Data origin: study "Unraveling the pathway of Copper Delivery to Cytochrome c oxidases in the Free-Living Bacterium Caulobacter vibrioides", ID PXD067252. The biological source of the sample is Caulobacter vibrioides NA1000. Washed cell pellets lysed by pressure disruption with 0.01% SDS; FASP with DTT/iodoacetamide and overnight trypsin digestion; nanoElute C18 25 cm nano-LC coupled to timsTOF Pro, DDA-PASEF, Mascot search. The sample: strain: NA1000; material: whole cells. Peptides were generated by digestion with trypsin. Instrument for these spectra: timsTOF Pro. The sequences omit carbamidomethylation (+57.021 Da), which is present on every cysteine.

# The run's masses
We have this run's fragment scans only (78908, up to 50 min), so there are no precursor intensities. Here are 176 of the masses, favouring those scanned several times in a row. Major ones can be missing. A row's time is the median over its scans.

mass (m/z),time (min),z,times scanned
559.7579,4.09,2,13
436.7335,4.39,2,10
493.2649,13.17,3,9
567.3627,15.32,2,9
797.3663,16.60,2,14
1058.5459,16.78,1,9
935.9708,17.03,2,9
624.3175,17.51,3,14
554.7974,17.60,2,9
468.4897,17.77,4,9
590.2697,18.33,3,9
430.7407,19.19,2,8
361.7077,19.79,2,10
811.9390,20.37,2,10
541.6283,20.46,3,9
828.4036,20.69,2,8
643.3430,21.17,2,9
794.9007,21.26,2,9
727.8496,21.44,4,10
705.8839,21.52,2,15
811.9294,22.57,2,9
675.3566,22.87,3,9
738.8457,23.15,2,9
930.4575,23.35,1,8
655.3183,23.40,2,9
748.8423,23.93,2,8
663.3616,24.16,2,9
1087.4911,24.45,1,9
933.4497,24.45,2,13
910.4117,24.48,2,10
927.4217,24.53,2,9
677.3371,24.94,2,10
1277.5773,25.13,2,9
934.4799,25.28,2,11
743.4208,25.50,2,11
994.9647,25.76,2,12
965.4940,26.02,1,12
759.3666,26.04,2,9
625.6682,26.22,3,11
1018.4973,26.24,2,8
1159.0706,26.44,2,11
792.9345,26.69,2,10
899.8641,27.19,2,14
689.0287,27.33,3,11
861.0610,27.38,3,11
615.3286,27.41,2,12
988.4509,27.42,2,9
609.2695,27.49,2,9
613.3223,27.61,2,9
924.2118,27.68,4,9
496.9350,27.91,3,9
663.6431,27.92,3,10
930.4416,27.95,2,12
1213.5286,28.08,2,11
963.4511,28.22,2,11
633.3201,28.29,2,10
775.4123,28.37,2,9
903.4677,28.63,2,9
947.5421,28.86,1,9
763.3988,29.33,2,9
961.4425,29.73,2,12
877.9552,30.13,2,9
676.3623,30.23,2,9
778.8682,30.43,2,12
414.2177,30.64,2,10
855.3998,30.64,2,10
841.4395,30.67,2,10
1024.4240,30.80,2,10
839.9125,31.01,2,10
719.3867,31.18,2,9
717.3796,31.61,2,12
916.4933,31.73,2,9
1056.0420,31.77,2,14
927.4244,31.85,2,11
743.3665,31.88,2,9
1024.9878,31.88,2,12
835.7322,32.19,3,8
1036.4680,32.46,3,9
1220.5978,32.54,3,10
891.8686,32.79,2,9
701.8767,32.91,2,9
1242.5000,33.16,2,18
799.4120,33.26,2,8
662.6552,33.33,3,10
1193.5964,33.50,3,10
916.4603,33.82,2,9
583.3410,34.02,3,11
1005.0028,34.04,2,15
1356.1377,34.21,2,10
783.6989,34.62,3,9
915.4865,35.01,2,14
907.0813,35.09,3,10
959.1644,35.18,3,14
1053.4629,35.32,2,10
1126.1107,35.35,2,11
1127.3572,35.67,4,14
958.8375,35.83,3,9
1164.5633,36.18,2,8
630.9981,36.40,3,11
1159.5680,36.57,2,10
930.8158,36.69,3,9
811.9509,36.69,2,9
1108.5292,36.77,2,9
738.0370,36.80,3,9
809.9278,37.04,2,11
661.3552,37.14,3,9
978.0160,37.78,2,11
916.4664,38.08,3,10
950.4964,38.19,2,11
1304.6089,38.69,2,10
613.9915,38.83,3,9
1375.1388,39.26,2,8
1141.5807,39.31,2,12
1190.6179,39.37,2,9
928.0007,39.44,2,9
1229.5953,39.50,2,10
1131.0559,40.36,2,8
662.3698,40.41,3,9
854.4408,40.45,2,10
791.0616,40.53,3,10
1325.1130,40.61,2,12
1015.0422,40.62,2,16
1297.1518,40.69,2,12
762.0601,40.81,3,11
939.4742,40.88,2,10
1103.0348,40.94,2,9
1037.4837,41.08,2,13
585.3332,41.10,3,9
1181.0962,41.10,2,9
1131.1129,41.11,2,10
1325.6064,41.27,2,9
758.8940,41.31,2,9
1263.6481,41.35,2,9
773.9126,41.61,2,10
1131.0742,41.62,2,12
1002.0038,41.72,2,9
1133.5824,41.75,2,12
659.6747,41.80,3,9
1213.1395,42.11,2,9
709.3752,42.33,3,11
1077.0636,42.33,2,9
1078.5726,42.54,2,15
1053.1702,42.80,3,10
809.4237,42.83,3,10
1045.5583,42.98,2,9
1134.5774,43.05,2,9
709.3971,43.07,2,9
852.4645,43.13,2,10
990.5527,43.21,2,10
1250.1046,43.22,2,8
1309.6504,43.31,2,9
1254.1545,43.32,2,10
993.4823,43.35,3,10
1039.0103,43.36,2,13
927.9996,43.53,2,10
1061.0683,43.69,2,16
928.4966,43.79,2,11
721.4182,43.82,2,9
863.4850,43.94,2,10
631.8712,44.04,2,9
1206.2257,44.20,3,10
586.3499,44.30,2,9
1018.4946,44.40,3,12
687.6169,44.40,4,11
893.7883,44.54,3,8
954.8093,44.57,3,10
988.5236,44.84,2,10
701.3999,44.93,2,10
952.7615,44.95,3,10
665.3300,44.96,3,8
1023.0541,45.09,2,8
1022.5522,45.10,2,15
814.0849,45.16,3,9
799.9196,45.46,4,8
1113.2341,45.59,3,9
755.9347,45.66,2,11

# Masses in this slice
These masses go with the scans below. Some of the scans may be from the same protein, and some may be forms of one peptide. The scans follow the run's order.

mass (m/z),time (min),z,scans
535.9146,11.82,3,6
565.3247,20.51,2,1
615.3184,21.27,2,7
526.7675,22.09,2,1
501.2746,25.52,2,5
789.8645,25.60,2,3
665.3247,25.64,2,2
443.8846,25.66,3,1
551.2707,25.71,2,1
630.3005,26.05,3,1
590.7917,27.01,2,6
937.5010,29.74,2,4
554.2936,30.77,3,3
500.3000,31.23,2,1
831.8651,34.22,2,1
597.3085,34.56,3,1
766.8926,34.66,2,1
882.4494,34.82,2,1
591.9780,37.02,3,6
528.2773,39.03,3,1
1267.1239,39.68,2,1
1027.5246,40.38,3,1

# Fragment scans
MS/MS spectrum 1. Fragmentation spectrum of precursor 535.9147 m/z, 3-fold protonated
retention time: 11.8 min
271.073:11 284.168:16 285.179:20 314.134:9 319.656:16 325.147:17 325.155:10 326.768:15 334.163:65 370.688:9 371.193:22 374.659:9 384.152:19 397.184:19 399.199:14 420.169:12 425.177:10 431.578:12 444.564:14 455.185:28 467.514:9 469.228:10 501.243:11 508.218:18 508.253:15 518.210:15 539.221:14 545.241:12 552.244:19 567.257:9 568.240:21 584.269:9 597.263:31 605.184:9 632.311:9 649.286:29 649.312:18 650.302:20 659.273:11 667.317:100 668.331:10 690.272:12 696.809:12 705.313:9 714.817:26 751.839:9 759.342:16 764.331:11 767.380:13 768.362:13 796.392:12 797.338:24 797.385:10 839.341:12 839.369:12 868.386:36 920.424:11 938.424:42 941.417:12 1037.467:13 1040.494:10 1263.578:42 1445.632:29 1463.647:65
Leading candidate: AAAESHTVGDPNGN(+0.98)HK, 65%; AAAESHTVGDPN(+0.98)GNHK, 30%
The site of the modification is ambiguous.
Source protein: Aldehyde dehydrogenase (CCNA_00424, A0A0H3C6U9)
Explained peaks, taking the likeliest candidate: 667.317 y6, 1463.647 y14, 334.163 y6^2, 938.424 y9, 1263.578 y12, 1445.632 y14-18, 455.185 int ESHT, 650.302 b7-18, 384.152 int GDPN, 325.147 b4-18, 759.342 y15-17^2, 284.168 y2, 399.199 y3, 767.380 b8, 839.369 y8, 696.809 y13^2, 764.331 y7-18, 920.424 y9-18, 425.177 int AESH, 567.257 b6

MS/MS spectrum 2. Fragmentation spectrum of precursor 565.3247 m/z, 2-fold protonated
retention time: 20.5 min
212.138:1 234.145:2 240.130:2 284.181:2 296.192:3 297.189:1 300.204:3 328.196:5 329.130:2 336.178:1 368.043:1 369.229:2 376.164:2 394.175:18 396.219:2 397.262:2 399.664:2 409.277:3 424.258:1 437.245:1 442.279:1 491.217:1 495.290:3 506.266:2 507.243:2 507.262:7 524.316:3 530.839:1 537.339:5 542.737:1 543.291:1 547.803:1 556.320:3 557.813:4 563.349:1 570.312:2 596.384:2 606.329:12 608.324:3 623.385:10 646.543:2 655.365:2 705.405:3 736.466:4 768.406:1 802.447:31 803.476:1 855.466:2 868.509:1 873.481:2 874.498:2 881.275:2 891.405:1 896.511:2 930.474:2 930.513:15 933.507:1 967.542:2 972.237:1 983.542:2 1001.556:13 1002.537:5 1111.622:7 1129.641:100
Leading candidate: KAGAPVVLCSK, 99%
Source protein: Glycerol-3-phosphate dehydrogenase [NAD(P)+] (gpsA, P58141)
Explained peaks: 1129.641 p, 802.447 y7, 394.175 y3, 930.513 y9, 1001.556 y10, 606.329 y5, 623.385 b7, 507.262 y4, 328.196 b4, 736.466 b8, 300.204 a4, 524.316 b6, 556.320 p-18^2, 705.405 y6, 983.542 b10, 234.145 y2, 896.511 b9, 376.164 y3-18, 873.481 y8, 240.130 b3-17, 855.466 y8-18, 437.245 y8^2, 868.509 a9

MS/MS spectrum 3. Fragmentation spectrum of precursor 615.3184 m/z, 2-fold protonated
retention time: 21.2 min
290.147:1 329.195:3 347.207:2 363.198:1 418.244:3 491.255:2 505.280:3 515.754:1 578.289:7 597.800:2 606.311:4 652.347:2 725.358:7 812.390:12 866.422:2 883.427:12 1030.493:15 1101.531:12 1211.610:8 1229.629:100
Leading candidate: KAFASFSQTSR, 99%
Source protein: Aldehyde dehydrogenase (CCNA_00424, A0A0H3C6U9)
Explained peaks: 1229.629 p, 1030.493 y9, 1101.531 y10, 883.427 y8, 812.390 y7, 578.289 y5, 725.358 y6, 606.311 p-18^2, 418.244 b4, 505.280 b5, 329.195 b3-18, 347.207 b3, 491.255 y4, 652.347 b6, 363.198 y3, 515.754 y9^2

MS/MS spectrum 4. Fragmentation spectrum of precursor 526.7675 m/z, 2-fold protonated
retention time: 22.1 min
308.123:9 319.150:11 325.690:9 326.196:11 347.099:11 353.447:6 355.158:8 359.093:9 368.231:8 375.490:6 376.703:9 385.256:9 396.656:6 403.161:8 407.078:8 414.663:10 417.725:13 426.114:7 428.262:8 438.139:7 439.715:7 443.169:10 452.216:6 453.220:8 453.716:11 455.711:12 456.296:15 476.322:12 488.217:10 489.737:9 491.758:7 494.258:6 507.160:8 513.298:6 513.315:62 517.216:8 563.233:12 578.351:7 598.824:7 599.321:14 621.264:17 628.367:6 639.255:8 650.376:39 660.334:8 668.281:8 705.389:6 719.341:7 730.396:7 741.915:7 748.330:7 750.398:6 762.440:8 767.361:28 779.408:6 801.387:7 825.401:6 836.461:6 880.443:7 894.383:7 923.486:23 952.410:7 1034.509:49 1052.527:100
Leading candidate: ESWHGAPLR, 99%
Source protein: histidine kinase (CCNA_03272, A0A0H3CB79)
Explained peaks: 1052.527 p, 513.315 y5, 650.376 y6, 923.486 y8, 456.296 y4, 385.256 y3, 325.690 y6^2, 668.281 b6, 403.161 b3, 368.231 y3-17, 439.715 b8^2, 836.461 y7

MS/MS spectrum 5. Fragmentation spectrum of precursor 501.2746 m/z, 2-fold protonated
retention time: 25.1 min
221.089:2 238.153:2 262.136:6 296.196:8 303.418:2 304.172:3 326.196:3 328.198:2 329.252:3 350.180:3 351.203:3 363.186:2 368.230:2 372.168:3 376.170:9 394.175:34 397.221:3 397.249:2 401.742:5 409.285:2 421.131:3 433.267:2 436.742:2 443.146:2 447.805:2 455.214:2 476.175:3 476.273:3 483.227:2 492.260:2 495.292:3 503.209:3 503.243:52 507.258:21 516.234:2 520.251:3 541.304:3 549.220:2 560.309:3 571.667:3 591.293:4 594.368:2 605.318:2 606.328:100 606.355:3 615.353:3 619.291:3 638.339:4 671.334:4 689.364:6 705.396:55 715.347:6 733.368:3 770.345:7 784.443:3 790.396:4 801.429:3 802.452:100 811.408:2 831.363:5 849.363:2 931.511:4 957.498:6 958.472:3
Relative to scan 2, this peptide measures about 128.10 Da lighter. Shared peaks include scan 2's y3, y4, y5, y6 and y7. Moved by the same mass: scan 2's b7 to 495.292 (b6 here).
Leading candidate: AGAPVVLCSK, 99%
Source protein: Glycerol-3-phosphate dehydrogenase [NAD(P)+] (gpsA, P58141)
Explained peaks: 606.328 y5, 802.452 y7, 705.396 y6, 394.175 y3, 507.258 y4, 296.196 int PVV, 784.443 y7-18, 495.292 b6

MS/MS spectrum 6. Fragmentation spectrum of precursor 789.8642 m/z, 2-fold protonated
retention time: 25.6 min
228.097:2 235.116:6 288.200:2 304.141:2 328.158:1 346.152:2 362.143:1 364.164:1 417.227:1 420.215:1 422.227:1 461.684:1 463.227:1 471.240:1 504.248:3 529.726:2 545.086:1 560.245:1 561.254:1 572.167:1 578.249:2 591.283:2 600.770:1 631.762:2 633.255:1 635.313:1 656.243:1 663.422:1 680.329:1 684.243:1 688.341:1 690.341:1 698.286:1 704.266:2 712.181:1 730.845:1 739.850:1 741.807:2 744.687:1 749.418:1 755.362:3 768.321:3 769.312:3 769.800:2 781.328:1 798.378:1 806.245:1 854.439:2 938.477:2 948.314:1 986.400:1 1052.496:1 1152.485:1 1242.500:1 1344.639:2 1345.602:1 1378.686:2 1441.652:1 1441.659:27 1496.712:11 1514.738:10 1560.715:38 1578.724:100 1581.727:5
Leading candidate: HPEVDM(+15.99)VSFTGSTR, 99%
Source protein: Aldehyde dehydrogenase (CCNA_00424, A0A0H3C6U9)
Explained peaks: 1441.659 y13, 235.116 b2, 755.362 y7, 504.248 y5-17, 346.152 b3-18, 529.726 b9^2, 578.249 b5, 854.439 y8, 364.164 b3, 1052.496 y10-64, 420.215 y4, 560.245 b5-18, 463.227 b4

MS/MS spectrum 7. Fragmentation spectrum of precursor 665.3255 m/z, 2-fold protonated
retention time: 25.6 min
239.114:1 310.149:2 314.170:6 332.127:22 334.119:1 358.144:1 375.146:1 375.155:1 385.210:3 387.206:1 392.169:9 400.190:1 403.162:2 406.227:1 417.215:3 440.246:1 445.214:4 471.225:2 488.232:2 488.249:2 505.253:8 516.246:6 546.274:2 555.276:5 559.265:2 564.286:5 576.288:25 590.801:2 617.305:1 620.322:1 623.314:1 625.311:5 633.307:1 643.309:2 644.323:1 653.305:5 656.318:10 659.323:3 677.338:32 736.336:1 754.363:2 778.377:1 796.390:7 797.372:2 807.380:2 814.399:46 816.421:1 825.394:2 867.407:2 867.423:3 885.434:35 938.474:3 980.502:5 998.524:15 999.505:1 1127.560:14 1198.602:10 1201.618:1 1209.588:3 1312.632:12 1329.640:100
Leading candidate: MAELAHTALGCR, 99%
Source protein: D-alanine--D-alanine ligase (ddl, Q9A5A9)
Explained peaks: 1329.640 p, 814.399 y7, 885.434 y8, 677.338 y6, 576.288 y5, 332.127 b3, 998.524 y9, 1127.560 y10, 1198.602 y11, 656.318 p-18^2, 392.169 y3, 505.253 y4, 796.390 y7-18, 314.170 int AEL, 516.246 b5, 653.305 b6, 564.286 y10^2, 625.311 a6, 980.502 y9-18, 555.276 y10-18^2, 445.214 b4, 867.423 y8-18, 417.215 a4, 385.210 int AELA, 938.474 b9, 659.323 y6-18, 797.372 y7-17, 559.265 y5-17, 590.801 y11-18^2, 488.232 y4-17, 488.249 a5, 310.149 int AHT, 754.363 b7, 825.394 b8, 807.380 b8-18, 239.114 int HT, 375.146 y3-17, 736.336 b7-18

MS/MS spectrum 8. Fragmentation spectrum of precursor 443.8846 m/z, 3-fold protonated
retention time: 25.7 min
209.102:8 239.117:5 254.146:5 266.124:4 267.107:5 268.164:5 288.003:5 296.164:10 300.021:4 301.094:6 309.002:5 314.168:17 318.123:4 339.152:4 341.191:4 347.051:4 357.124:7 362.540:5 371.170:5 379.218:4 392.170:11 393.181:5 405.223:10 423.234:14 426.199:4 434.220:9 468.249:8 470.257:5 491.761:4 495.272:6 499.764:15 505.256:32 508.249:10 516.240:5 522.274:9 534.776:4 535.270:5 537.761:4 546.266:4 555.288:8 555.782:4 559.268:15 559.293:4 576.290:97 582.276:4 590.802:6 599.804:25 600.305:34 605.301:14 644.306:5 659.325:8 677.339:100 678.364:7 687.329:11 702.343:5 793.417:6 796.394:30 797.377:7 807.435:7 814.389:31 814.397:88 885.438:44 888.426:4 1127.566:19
Same neutral mass as scan 7, at another charge and at about the same time. Recurring here: scan 7's b5, y3, y4, y5, y6, y7, y8 and y10.
Leading candidate: MAELAHTALGCR, 99%
Source protein: D-alanine--D-alanine ligase (ddl, Q9A5A9)
Explained peaks: 677.339 y6, 576.290 y5, 814.397 y7, 885.438 y8, 600.305 y11^2+i, 505.256 y4, 796.394 y7-18, 599.804 y11^2, 1127.566 y10, 314.168 int AEL, 499.764 y9^2, 559.268 y5-17, 423.234 int LAHT, 392.170 y3, 434.220 y8-18^2, 555.288 y10-18^2, 659.325 y6-18, 209.102 int AH, 797.377 y7-17, 590.802 y11-18^2, 516.240 b5, 318.123 y2-17

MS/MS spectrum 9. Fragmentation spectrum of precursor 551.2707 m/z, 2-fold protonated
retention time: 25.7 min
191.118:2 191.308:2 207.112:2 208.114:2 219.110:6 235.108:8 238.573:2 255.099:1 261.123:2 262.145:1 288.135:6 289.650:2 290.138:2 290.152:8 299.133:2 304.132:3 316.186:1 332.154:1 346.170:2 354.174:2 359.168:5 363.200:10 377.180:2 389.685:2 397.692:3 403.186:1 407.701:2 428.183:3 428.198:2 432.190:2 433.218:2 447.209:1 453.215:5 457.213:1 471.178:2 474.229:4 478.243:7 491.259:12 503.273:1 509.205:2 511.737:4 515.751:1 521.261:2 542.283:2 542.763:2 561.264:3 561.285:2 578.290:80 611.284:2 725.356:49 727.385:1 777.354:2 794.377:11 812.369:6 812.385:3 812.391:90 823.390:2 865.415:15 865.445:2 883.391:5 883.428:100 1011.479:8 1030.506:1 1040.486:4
Relative to scan 3, this peptide measures about 128.10 Da lighter. Recurring here: scan 3's y3, y4, y5, y6, y7, y8, y9 and y9^2. Moved by the same mass: scan 3's b3 to 219.110 (b2 here), b4 to 290.152 (b3 here), b5 to 377.180 (b4 here).
Leading candidate: AFASFSQTSR, 99%
Source protein: Aldehyde dehydrogenase (CCNA_00424, A0A0H3C6U9)
Explained peaks: 883.428 y8, 812.391 y7, 578.290 y5, 725.356 y6, 865.415 y8-18, 491.259 y4, 794.377 y7-18, 363.200 y3, 235.108 int SF, 290.152 b3, 219.110 b2, 359.168 b4-18, 453.215 int FASF, 474.229 y4-17, 561.264 y5-17, 397.692 y7-18^2, 354.174 y6-18^2, 377.180 b4, 542.763 p-17^2, 289.650 y5^2, 611.284 b6, 191.118 a2, 346.170 y3-17, 433.218 y8-18^2, 207.112 int SF-28, 515.751 y9^2, 1030.506 y9

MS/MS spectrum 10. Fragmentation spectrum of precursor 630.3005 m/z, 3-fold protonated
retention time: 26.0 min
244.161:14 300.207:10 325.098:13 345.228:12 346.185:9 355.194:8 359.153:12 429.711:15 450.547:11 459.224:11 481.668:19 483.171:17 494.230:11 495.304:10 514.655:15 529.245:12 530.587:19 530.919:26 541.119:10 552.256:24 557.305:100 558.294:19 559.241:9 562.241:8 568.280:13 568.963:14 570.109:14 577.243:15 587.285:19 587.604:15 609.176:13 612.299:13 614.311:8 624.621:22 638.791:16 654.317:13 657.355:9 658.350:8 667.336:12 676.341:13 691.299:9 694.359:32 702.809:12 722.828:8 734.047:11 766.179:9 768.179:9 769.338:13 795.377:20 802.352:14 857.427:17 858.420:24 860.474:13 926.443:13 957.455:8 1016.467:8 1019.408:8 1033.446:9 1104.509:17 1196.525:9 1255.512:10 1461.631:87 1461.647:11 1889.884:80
Leading candidate: GELKGEATMDYHPDGLR, 99%
Source protein: histidine kinase (CCNA_03272, A0A0H3CB79)
Explained peaks: 557.305 y5, 694.359 y6, 530.919 y14^3+i, 552.256 y9^2, 624.621 p-17^3, 795.377 y14^2, 530.587 y14^3, 857.427 y7, 568.280 y15^3, 676.341 y6-18, 702.809 y12^2, 345.228 y3, 667.336 b7-18, 1461.647 y13, 459.224 b9^2, 614.311 b6

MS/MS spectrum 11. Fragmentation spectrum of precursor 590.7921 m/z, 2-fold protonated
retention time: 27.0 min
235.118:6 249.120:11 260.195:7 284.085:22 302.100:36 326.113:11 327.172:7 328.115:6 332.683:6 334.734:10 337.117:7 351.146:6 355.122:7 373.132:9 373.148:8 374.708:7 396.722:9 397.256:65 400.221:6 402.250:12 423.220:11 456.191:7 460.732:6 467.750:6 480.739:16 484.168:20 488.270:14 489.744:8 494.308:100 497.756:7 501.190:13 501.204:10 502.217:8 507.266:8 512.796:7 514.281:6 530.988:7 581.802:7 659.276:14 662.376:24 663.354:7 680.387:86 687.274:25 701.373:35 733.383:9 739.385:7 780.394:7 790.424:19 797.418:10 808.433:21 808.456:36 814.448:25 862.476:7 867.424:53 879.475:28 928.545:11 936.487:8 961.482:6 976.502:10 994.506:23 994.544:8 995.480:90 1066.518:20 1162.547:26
Leading candidate: GEDAQWPHLK, 99%
Source protein: Mitochondrial-type Fe-S cluster assembly protein NFU (CCNA_00060, A0A0H3C5V1)
Explained peaks: 494.308 y4, 680.387 y5, 397.256 y3, 808.456 y6, 302.100 b3, 879.475 y7, 687.274 b6, 994.506 y8, 284.085 b3-18, 484.168 b5-17, 659.276 a6, 501.190 b5, 976.502 y8-18, 373.132 b4, 260.195 y2, 355.122 b4-18, 663.354 y5-17, 497.756 y8^2, 235.118 int PH

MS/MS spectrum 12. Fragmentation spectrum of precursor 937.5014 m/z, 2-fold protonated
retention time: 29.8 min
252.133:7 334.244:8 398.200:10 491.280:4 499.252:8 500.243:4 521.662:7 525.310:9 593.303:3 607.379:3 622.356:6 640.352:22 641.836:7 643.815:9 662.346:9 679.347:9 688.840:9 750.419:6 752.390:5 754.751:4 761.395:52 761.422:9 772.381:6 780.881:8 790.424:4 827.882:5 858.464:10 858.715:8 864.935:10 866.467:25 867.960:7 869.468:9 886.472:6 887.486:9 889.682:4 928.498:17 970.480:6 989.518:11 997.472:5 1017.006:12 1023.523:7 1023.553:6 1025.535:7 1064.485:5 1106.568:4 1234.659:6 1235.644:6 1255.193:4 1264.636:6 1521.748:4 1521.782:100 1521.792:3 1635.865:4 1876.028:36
Leading candidate: not identified

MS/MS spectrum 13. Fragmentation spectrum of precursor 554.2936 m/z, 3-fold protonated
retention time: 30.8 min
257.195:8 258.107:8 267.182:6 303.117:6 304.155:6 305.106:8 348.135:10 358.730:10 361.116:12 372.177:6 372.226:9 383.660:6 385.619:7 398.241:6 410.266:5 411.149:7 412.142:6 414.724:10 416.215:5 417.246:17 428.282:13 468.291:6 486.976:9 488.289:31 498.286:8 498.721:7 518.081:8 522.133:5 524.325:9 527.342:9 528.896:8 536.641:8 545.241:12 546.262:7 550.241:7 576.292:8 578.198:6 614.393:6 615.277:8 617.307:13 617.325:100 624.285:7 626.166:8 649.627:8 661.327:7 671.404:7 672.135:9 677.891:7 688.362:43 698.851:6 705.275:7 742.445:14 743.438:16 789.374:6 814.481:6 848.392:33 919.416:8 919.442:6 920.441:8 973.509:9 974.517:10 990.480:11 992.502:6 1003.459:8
Leading candidate: KVSLVSGAACAEALER, 99%
Source protein: D-alanine--D-alanine ligase (ddl, Q9A5A9)
Explained peaks: 617.325 y5, 688.362 y6, 848.392 y7, 488.289 y4, 417.246 y3, 742.445 b8, 617.307 y12^2, 428.282 b4, 361.116 int CAE, 990.480 y9, 974.517 b10+i, 973.509 b10, 671.404 b7, 398.241 b9-18^2, 919.442 y8, 614.393 b6

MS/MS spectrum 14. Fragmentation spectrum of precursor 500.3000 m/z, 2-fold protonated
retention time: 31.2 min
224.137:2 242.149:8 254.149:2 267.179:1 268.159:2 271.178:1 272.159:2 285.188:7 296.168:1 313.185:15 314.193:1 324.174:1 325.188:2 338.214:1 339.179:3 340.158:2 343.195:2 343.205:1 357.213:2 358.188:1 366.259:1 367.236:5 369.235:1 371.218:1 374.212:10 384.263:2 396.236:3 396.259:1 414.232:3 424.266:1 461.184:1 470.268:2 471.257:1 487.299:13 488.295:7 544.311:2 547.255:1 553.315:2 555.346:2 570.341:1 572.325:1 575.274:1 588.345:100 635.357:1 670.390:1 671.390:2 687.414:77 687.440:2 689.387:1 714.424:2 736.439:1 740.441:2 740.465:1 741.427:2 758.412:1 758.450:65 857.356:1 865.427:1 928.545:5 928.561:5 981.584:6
Leading candidate: AGLAVTLQAR, 99%
Source protein: Glycerol-3-phosphate dehydrogenase [NAD(P)+] (gpsA, P58141)
Explained peaks: 588.345 y5, 687.414 y6, 758.450 y7, 313.185 b4, 487.299 y4, 374.212 y3, 242.149 b3, 928.561 y9, 414.232 int TLQA, 740.441 y7-18, 741.427 y7-17, 224.137 b3-18, 343.195 int TLQ, 325.188 int TLQ-18, 272.159 int AVT, 470.268 y4-17, 254.149 int AVT-18, 670.390 y6-17, 570.341 y5-18, 371.218 y7-17^2, 736.439 b8-18

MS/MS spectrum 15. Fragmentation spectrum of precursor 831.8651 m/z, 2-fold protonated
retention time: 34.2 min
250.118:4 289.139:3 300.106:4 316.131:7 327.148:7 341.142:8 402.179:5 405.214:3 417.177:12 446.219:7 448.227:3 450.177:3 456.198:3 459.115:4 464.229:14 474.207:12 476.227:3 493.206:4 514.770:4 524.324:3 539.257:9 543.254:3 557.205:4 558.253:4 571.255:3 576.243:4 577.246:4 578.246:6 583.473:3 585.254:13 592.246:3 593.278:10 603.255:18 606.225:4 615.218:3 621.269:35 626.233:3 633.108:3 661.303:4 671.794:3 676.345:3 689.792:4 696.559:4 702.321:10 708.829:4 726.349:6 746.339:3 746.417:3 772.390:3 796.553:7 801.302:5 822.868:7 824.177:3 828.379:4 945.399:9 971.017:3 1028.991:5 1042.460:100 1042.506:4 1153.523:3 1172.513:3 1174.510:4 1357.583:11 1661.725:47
Leading candidate: FGTWEPENYSGGYR, 90%
Source protein: Multimodular transpeptidase-transglycosylase PbpC (pbpC, A0A0H3CES2)
Explained peaks: 1042.460 y9, 621.269 b5, 603.255 b5-18, 417.177 int TWE, 1357.583 y11, 702.321 y6, 539.257 y5, 945.399 y8, 316.131 int WE, 577.246 y10-18^2

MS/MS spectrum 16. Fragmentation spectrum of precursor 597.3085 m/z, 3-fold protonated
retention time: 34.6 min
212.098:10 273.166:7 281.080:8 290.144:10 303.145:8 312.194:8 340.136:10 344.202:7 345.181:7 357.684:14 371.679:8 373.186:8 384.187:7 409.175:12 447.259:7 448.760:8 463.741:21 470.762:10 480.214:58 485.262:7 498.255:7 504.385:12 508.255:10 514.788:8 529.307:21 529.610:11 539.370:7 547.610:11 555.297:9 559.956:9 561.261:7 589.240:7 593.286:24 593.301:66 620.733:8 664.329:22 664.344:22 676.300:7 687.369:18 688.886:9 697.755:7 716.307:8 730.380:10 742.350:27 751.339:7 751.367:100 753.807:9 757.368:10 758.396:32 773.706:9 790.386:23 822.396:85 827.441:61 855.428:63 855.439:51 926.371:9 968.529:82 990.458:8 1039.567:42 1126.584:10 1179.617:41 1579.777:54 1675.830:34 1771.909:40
Leading candidate: LPYTHSGVLASALAM(+15.99)DK, 99%
Source protein: D-alanine--D-alanine ligase (ddl, Q9A5A9)
Explained peaks: 751.367 y7, 822.396 y8, 968.529 b9, 593.301 y5, 827.441 a8, 480.214 y4, 1579.777 y15, 855.439 b8, 1039.567 b10, 1179.617 b12-18, 758.396 y15-64^2, 790.386 y15^2, 664.329 y6, 687.369 y7-64, 409.175 y3, 1126.584 b11

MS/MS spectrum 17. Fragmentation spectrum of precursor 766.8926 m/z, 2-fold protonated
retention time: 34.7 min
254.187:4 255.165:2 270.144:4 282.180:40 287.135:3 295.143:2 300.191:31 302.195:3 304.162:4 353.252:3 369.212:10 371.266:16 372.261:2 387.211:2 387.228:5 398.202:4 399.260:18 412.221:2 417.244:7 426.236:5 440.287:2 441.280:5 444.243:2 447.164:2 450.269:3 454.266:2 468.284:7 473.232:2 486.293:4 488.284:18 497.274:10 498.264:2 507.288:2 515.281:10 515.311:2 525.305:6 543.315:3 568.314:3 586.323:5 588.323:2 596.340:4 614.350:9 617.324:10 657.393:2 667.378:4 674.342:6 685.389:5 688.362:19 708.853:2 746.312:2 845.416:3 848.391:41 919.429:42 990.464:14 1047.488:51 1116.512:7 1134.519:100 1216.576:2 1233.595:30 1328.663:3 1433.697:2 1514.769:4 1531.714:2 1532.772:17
Compared with scan 13, this peptide measures about 128.09 Da lighter. The peaks in common include scan 13's y3, y4, y5, y6, y7, y8 and y9. Moved by the same mass: that scan's b4 to 300.191 (b3 here), b6 to 486.293 (b5 here), b7 to 543.315 (b6 here), b8 to 614.350 (b7 here), b10 to 845.416 (b9 here).
Leading candidate: VSLVSGAACAEALER, 99%
Source protein: D-alanine--D-alanine ligase (ddl, Q9A5A9)
Explained peaks: 1134.519 y11, 1047.488 y10, 919.429 y8, 848.391 y7, 282.180 b3-18, 300.191 b3, 1233.595 y12, 688.362 y6, 488.284 y4, 399.260 b4, 1532.772 p, 371.266 a4, 990.464 y9, 617.324 y5, 614.350 b7, 1116.512 y11-18, 417.244 y3, 468.284 b5-18, 525.305 b6-18, 685.389 b8, 304.162 y2, 486.293 b5, 596.340 b7-18, 667.378 b8-18, 1328.663 y13-18, 287.135 y2-17, 845.416 b9, 543.315 b6, 1433.697 y14, 657.393 a8

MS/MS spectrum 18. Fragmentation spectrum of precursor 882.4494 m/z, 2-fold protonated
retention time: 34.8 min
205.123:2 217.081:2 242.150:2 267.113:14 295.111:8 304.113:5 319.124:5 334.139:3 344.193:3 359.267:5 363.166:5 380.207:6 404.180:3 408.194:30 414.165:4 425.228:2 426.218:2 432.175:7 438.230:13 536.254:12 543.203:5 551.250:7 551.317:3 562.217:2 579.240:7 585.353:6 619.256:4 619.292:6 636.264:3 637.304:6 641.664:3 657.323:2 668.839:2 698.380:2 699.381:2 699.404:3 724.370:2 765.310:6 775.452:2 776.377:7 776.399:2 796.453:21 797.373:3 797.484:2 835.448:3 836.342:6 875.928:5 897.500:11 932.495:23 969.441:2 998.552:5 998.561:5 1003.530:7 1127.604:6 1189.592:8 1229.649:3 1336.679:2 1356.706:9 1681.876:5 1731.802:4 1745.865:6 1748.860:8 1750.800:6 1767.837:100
Leading candidate: M(+15.99)FIQTETTPNPEVLK, 99%
Source protein: Mitochondrial-type Fe-S cluster assembly protein NFU (CCNA_00060, A0A0H3C5V1)
Explained peaks: 408.194 b3, 796.453 y7, 267.113 a2, 536.254 b4, 897.500 y8, 1356.706 y12, 295.111 b2, 637.304 b5, 585.353 y5, 380.207 a3, 619.292 b5-18, 1127.604 y10, 359.267 y3, 998.552 y9, 699.404 y6

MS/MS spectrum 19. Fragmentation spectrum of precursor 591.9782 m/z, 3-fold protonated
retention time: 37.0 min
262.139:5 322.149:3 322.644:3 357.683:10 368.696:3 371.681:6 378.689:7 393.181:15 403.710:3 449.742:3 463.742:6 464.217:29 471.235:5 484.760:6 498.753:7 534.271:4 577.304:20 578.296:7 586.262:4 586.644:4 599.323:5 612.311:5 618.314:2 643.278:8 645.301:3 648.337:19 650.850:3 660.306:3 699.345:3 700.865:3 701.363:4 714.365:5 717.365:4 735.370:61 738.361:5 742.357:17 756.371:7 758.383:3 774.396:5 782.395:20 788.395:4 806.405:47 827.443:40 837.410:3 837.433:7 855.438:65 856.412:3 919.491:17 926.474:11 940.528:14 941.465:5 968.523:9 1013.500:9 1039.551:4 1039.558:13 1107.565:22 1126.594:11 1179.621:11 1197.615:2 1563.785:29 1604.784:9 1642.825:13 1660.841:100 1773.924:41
Relative to scan 16, this peptide measures about 15.99 Da lighter. Shared peaks include scan 16's b8, b9, b10 and b11. Shifted by that mass: scan 16's y3 to 393.181, y4 to 464.217, y5 to 577.304, y6 to 648.337, y7 to 735.370.
Leading candidate: LPYTHSGVLASALAMDK, 99%
Source protein: D-alanine--D-alanine ligase (ddl, Q9A5A9)
Explained peaks: 1660.841 y16, 855.438 b8, 735.370 y7, 806.405 y8, 1773.924 p, 827.443 a8, 464.217 y4, 1563.785 y15, 577.304 y5, 782.395 y15^2, 648.337 y6, 919.491 y9, 393.181 y3, 940.528 a9, 1039.558 b10, 1642.825 y16-18, 1126.594 b11, 1179.621 b12-18, 968.523 b9, 756.371 b7, 837.433 b8-18, 378.689 b7^2, 484.760 b9^2, 612.311 b5, 599.323 b12^2, 738.361 b7-18, 262.139 y2, 586.262 int PYTHS, 701.363 y14^2+i, 788.395 y8-18, 717.365 y7-18, 700.865 y14^2, 403.710 y8^2, 699.345 b6, 1197.615 b12

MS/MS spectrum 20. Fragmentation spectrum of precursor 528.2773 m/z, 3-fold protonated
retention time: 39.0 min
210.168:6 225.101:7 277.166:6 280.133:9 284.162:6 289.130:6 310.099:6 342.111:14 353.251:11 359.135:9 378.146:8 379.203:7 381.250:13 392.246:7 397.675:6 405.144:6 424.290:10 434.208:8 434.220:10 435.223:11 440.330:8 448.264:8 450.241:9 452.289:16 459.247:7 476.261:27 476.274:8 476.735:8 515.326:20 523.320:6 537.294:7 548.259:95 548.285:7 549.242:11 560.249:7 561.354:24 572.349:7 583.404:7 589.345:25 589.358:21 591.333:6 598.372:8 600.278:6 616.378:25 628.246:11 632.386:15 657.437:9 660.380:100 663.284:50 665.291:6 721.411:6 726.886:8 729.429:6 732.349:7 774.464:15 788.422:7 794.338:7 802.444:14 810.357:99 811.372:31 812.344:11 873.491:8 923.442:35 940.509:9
Leading candidate: HAPLGIAIFDNQMR, 99%
Source protein: histidine kinase (CCNA_03272, A0A0H3CB79)
Explained peaks: 660.380 b7, 810.357 y6, 548.259 y4, 663.284 y5, 923.442 y7, 476.261 b5, 589.345 b6, 561.354 a6, 452.289 int PLGIA, 632.386 a7, 381.250 int PLGI, 434.220 y3, 448.264 a5, 289.130 y2-17

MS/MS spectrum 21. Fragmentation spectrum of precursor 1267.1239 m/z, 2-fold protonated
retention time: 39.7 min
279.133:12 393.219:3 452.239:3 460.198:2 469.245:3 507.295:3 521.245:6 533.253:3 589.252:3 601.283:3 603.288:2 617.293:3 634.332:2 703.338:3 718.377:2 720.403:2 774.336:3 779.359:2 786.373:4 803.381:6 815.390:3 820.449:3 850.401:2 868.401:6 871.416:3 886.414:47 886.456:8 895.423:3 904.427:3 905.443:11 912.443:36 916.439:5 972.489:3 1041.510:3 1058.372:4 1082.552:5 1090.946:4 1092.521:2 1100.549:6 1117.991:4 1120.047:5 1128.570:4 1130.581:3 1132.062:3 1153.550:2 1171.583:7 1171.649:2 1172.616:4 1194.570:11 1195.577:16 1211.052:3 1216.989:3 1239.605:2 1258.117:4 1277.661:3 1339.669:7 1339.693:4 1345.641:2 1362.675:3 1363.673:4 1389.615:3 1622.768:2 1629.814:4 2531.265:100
Leading candidate: AASELETTTPVAPAPGQPPPDNLPY, 90%
Source protein: Multimodular transpeptidase-transglycosylase PbpC (pbpC, A0A0H3CES2)
Explained peaks: 886.414 b9-18, 912.443 y8, 1195.577 y11+i, 279.133 y2, 1194.570 y11, 1171.583 b12, 1339.669 b14, 803.381 b8, 1100.549 b11, 1082.552 b11-18, 1363.673 y13+i, 1629.814 y16, 1258.117 p-18^2, 895.423 y8-17, 815.390 y7, 601.283 b6, 1362.675 y13, 904.427 b9, 603.288 y5-18, 1345.641 y13-17

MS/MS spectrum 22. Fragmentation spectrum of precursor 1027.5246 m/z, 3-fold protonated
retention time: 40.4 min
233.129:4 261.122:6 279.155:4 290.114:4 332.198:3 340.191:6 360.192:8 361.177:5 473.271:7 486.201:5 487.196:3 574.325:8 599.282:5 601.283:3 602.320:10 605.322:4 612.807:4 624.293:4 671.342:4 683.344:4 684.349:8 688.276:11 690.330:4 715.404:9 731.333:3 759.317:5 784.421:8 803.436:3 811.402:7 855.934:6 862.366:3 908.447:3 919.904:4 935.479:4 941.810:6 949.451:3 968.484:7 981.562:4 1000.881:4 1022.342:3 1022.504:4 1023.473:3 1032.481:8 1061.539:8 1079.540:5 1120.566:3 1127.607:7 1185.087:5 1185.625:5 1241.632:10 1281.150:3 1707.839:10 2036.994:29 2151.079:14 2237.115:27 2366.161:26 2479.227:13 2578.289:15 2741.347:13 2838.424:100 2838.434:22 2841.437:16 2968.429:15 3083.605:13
Leading candidate: IEPYVIESITTQGGQQIFQHQPPQGER, 90%
Source protein: Multimodular transpeptidase-transglycosylase PbpC (pbpC, A0A0H3CES2)
Explained peaks: 2838.424 y25, 2036.994 y18, 2237.115 y20, 2366.161 y21, 2578.289 y23, 2741.347 y24, 2479.227 y22, 602.320 b5, 715.404 b6, 574.325 a5, 360.192 int PYV, 811.402 y7, 1127.607 b10-18, 968.484 y17^2, 340.191 b3, 261.122 int PY, 361.177 y3, 233.129 int PY-28, 683.344 y6, 1281.150 y23-17^2

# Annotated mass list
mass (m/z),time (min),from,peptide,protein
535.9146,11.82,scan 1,AAAESHTVGDPNGN(+0.98)HK (site uncertain),Aldehyde dehydrogenase (A0A0H3C6U9)
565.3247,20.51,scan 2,KAGAPVVLCSK,gpsA
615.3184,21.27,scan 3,KAFASFSQTSR,Aldehyde dehydrogenase (A0A0H3C6U9)
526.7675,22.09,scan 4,ESWHGAPLR,histidine kinase (A0A0H3CB79)
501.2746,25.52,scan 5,AGAPVVLCSK,gpsA
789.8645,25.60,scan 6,HPEVDM(+15.99)VSFTGSTR,Aldehyde dehydrogenase (A0A0H3C6U9)
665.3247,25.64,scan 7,MAELAHTALGCR,ddl
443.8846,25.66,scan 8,MAELAHTALGCR,ddl
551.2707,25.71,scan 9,AFASFSQTSR,Aldehyde dehydrogenase (A0A0H3C6U9)
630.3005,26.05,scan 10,GELKGEATMDYHPDGLR,histidine kinase (A0A0H3CB79)
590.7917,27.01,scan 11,GEDAQWPHLK,Mitochondrial-type Fe-S cluster assembly protein NFU (A0A0H3C5V1)
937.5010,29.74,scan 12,no label,-
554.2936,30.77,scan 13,KVSLVSGAACAEALER,ddl
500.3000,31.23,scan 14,AGLAVTLQAR,gpsA
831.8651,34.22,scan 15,FGTWEPENYSGGYR,pbpC
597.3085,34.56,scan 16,LPYTHSGVLASALAM(+15.99)DK,ddl
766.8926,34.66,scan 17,VSLVSGAACAEALER,ddl
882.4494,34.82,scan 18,M(+15.99)FIQTETTPNPEVLK,Mitochondrial-type Fe-S cluster assembly protein NFU (A0A0H3C5V1)
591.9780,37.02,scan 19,LPYTHSGVLASALAMDK,ddl
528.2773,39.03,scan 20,HAPLGIAIFDNQMR,histidine kinase (A0A0H3CB79)
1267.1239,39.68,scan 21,AASELETTTPVAPAPGQPPPDNLPY,pbpC
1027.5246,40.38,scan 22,IEPYVIESITTQGGQQIFQHQPPQGER,pbpC

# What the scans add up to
- Scans 1, 3, 6 and 9: 4 peptides of Aldehyde dehydrogenase (CCNA_00424, A0A0H3C6U9). These scans cover residues 53-63, 213-226 and 301-316 of its 479 residues.
- Scans 2, 5 and 14: 3 peptides of Glycerol-3-phosphate dehydrogenase [NAD(P)+] (gpsA, P58141). These scans cover residues 25-34 and 97-107 of its 331 residues.
- Scans 4, 10 and 20: 3 peptides of histidine kinase (CCNA_03272, A0A0H3CB79). These scans cover residues 25-38, 329-337 and 439-455 of its 473 residues.
- Scans 7, 8, 13, 16, 17 and 19: 4 peptides of D-alanine--D-alanine ligase (ddl, Q9A5A9). These scans cover residues 28-43, 92-108 and 248-259 of its 324 residues.
- Scans 11 and 18: 2 peptides of Mitochondrial-type Fe-S cluster assembly protein NFU (CCNA_00060, A0A0H3C5V1). These scans cover residues 1-15 and 66-75 of its 190 residues.
- Scans 15, 21 and 22: 3 peptides of Multimodular transpeptidase-transglycosylase PbpC (pbpC, A0A0H3CES2). These scans cover residues 467-480, 555-581 and 709-733 of its 733 residues.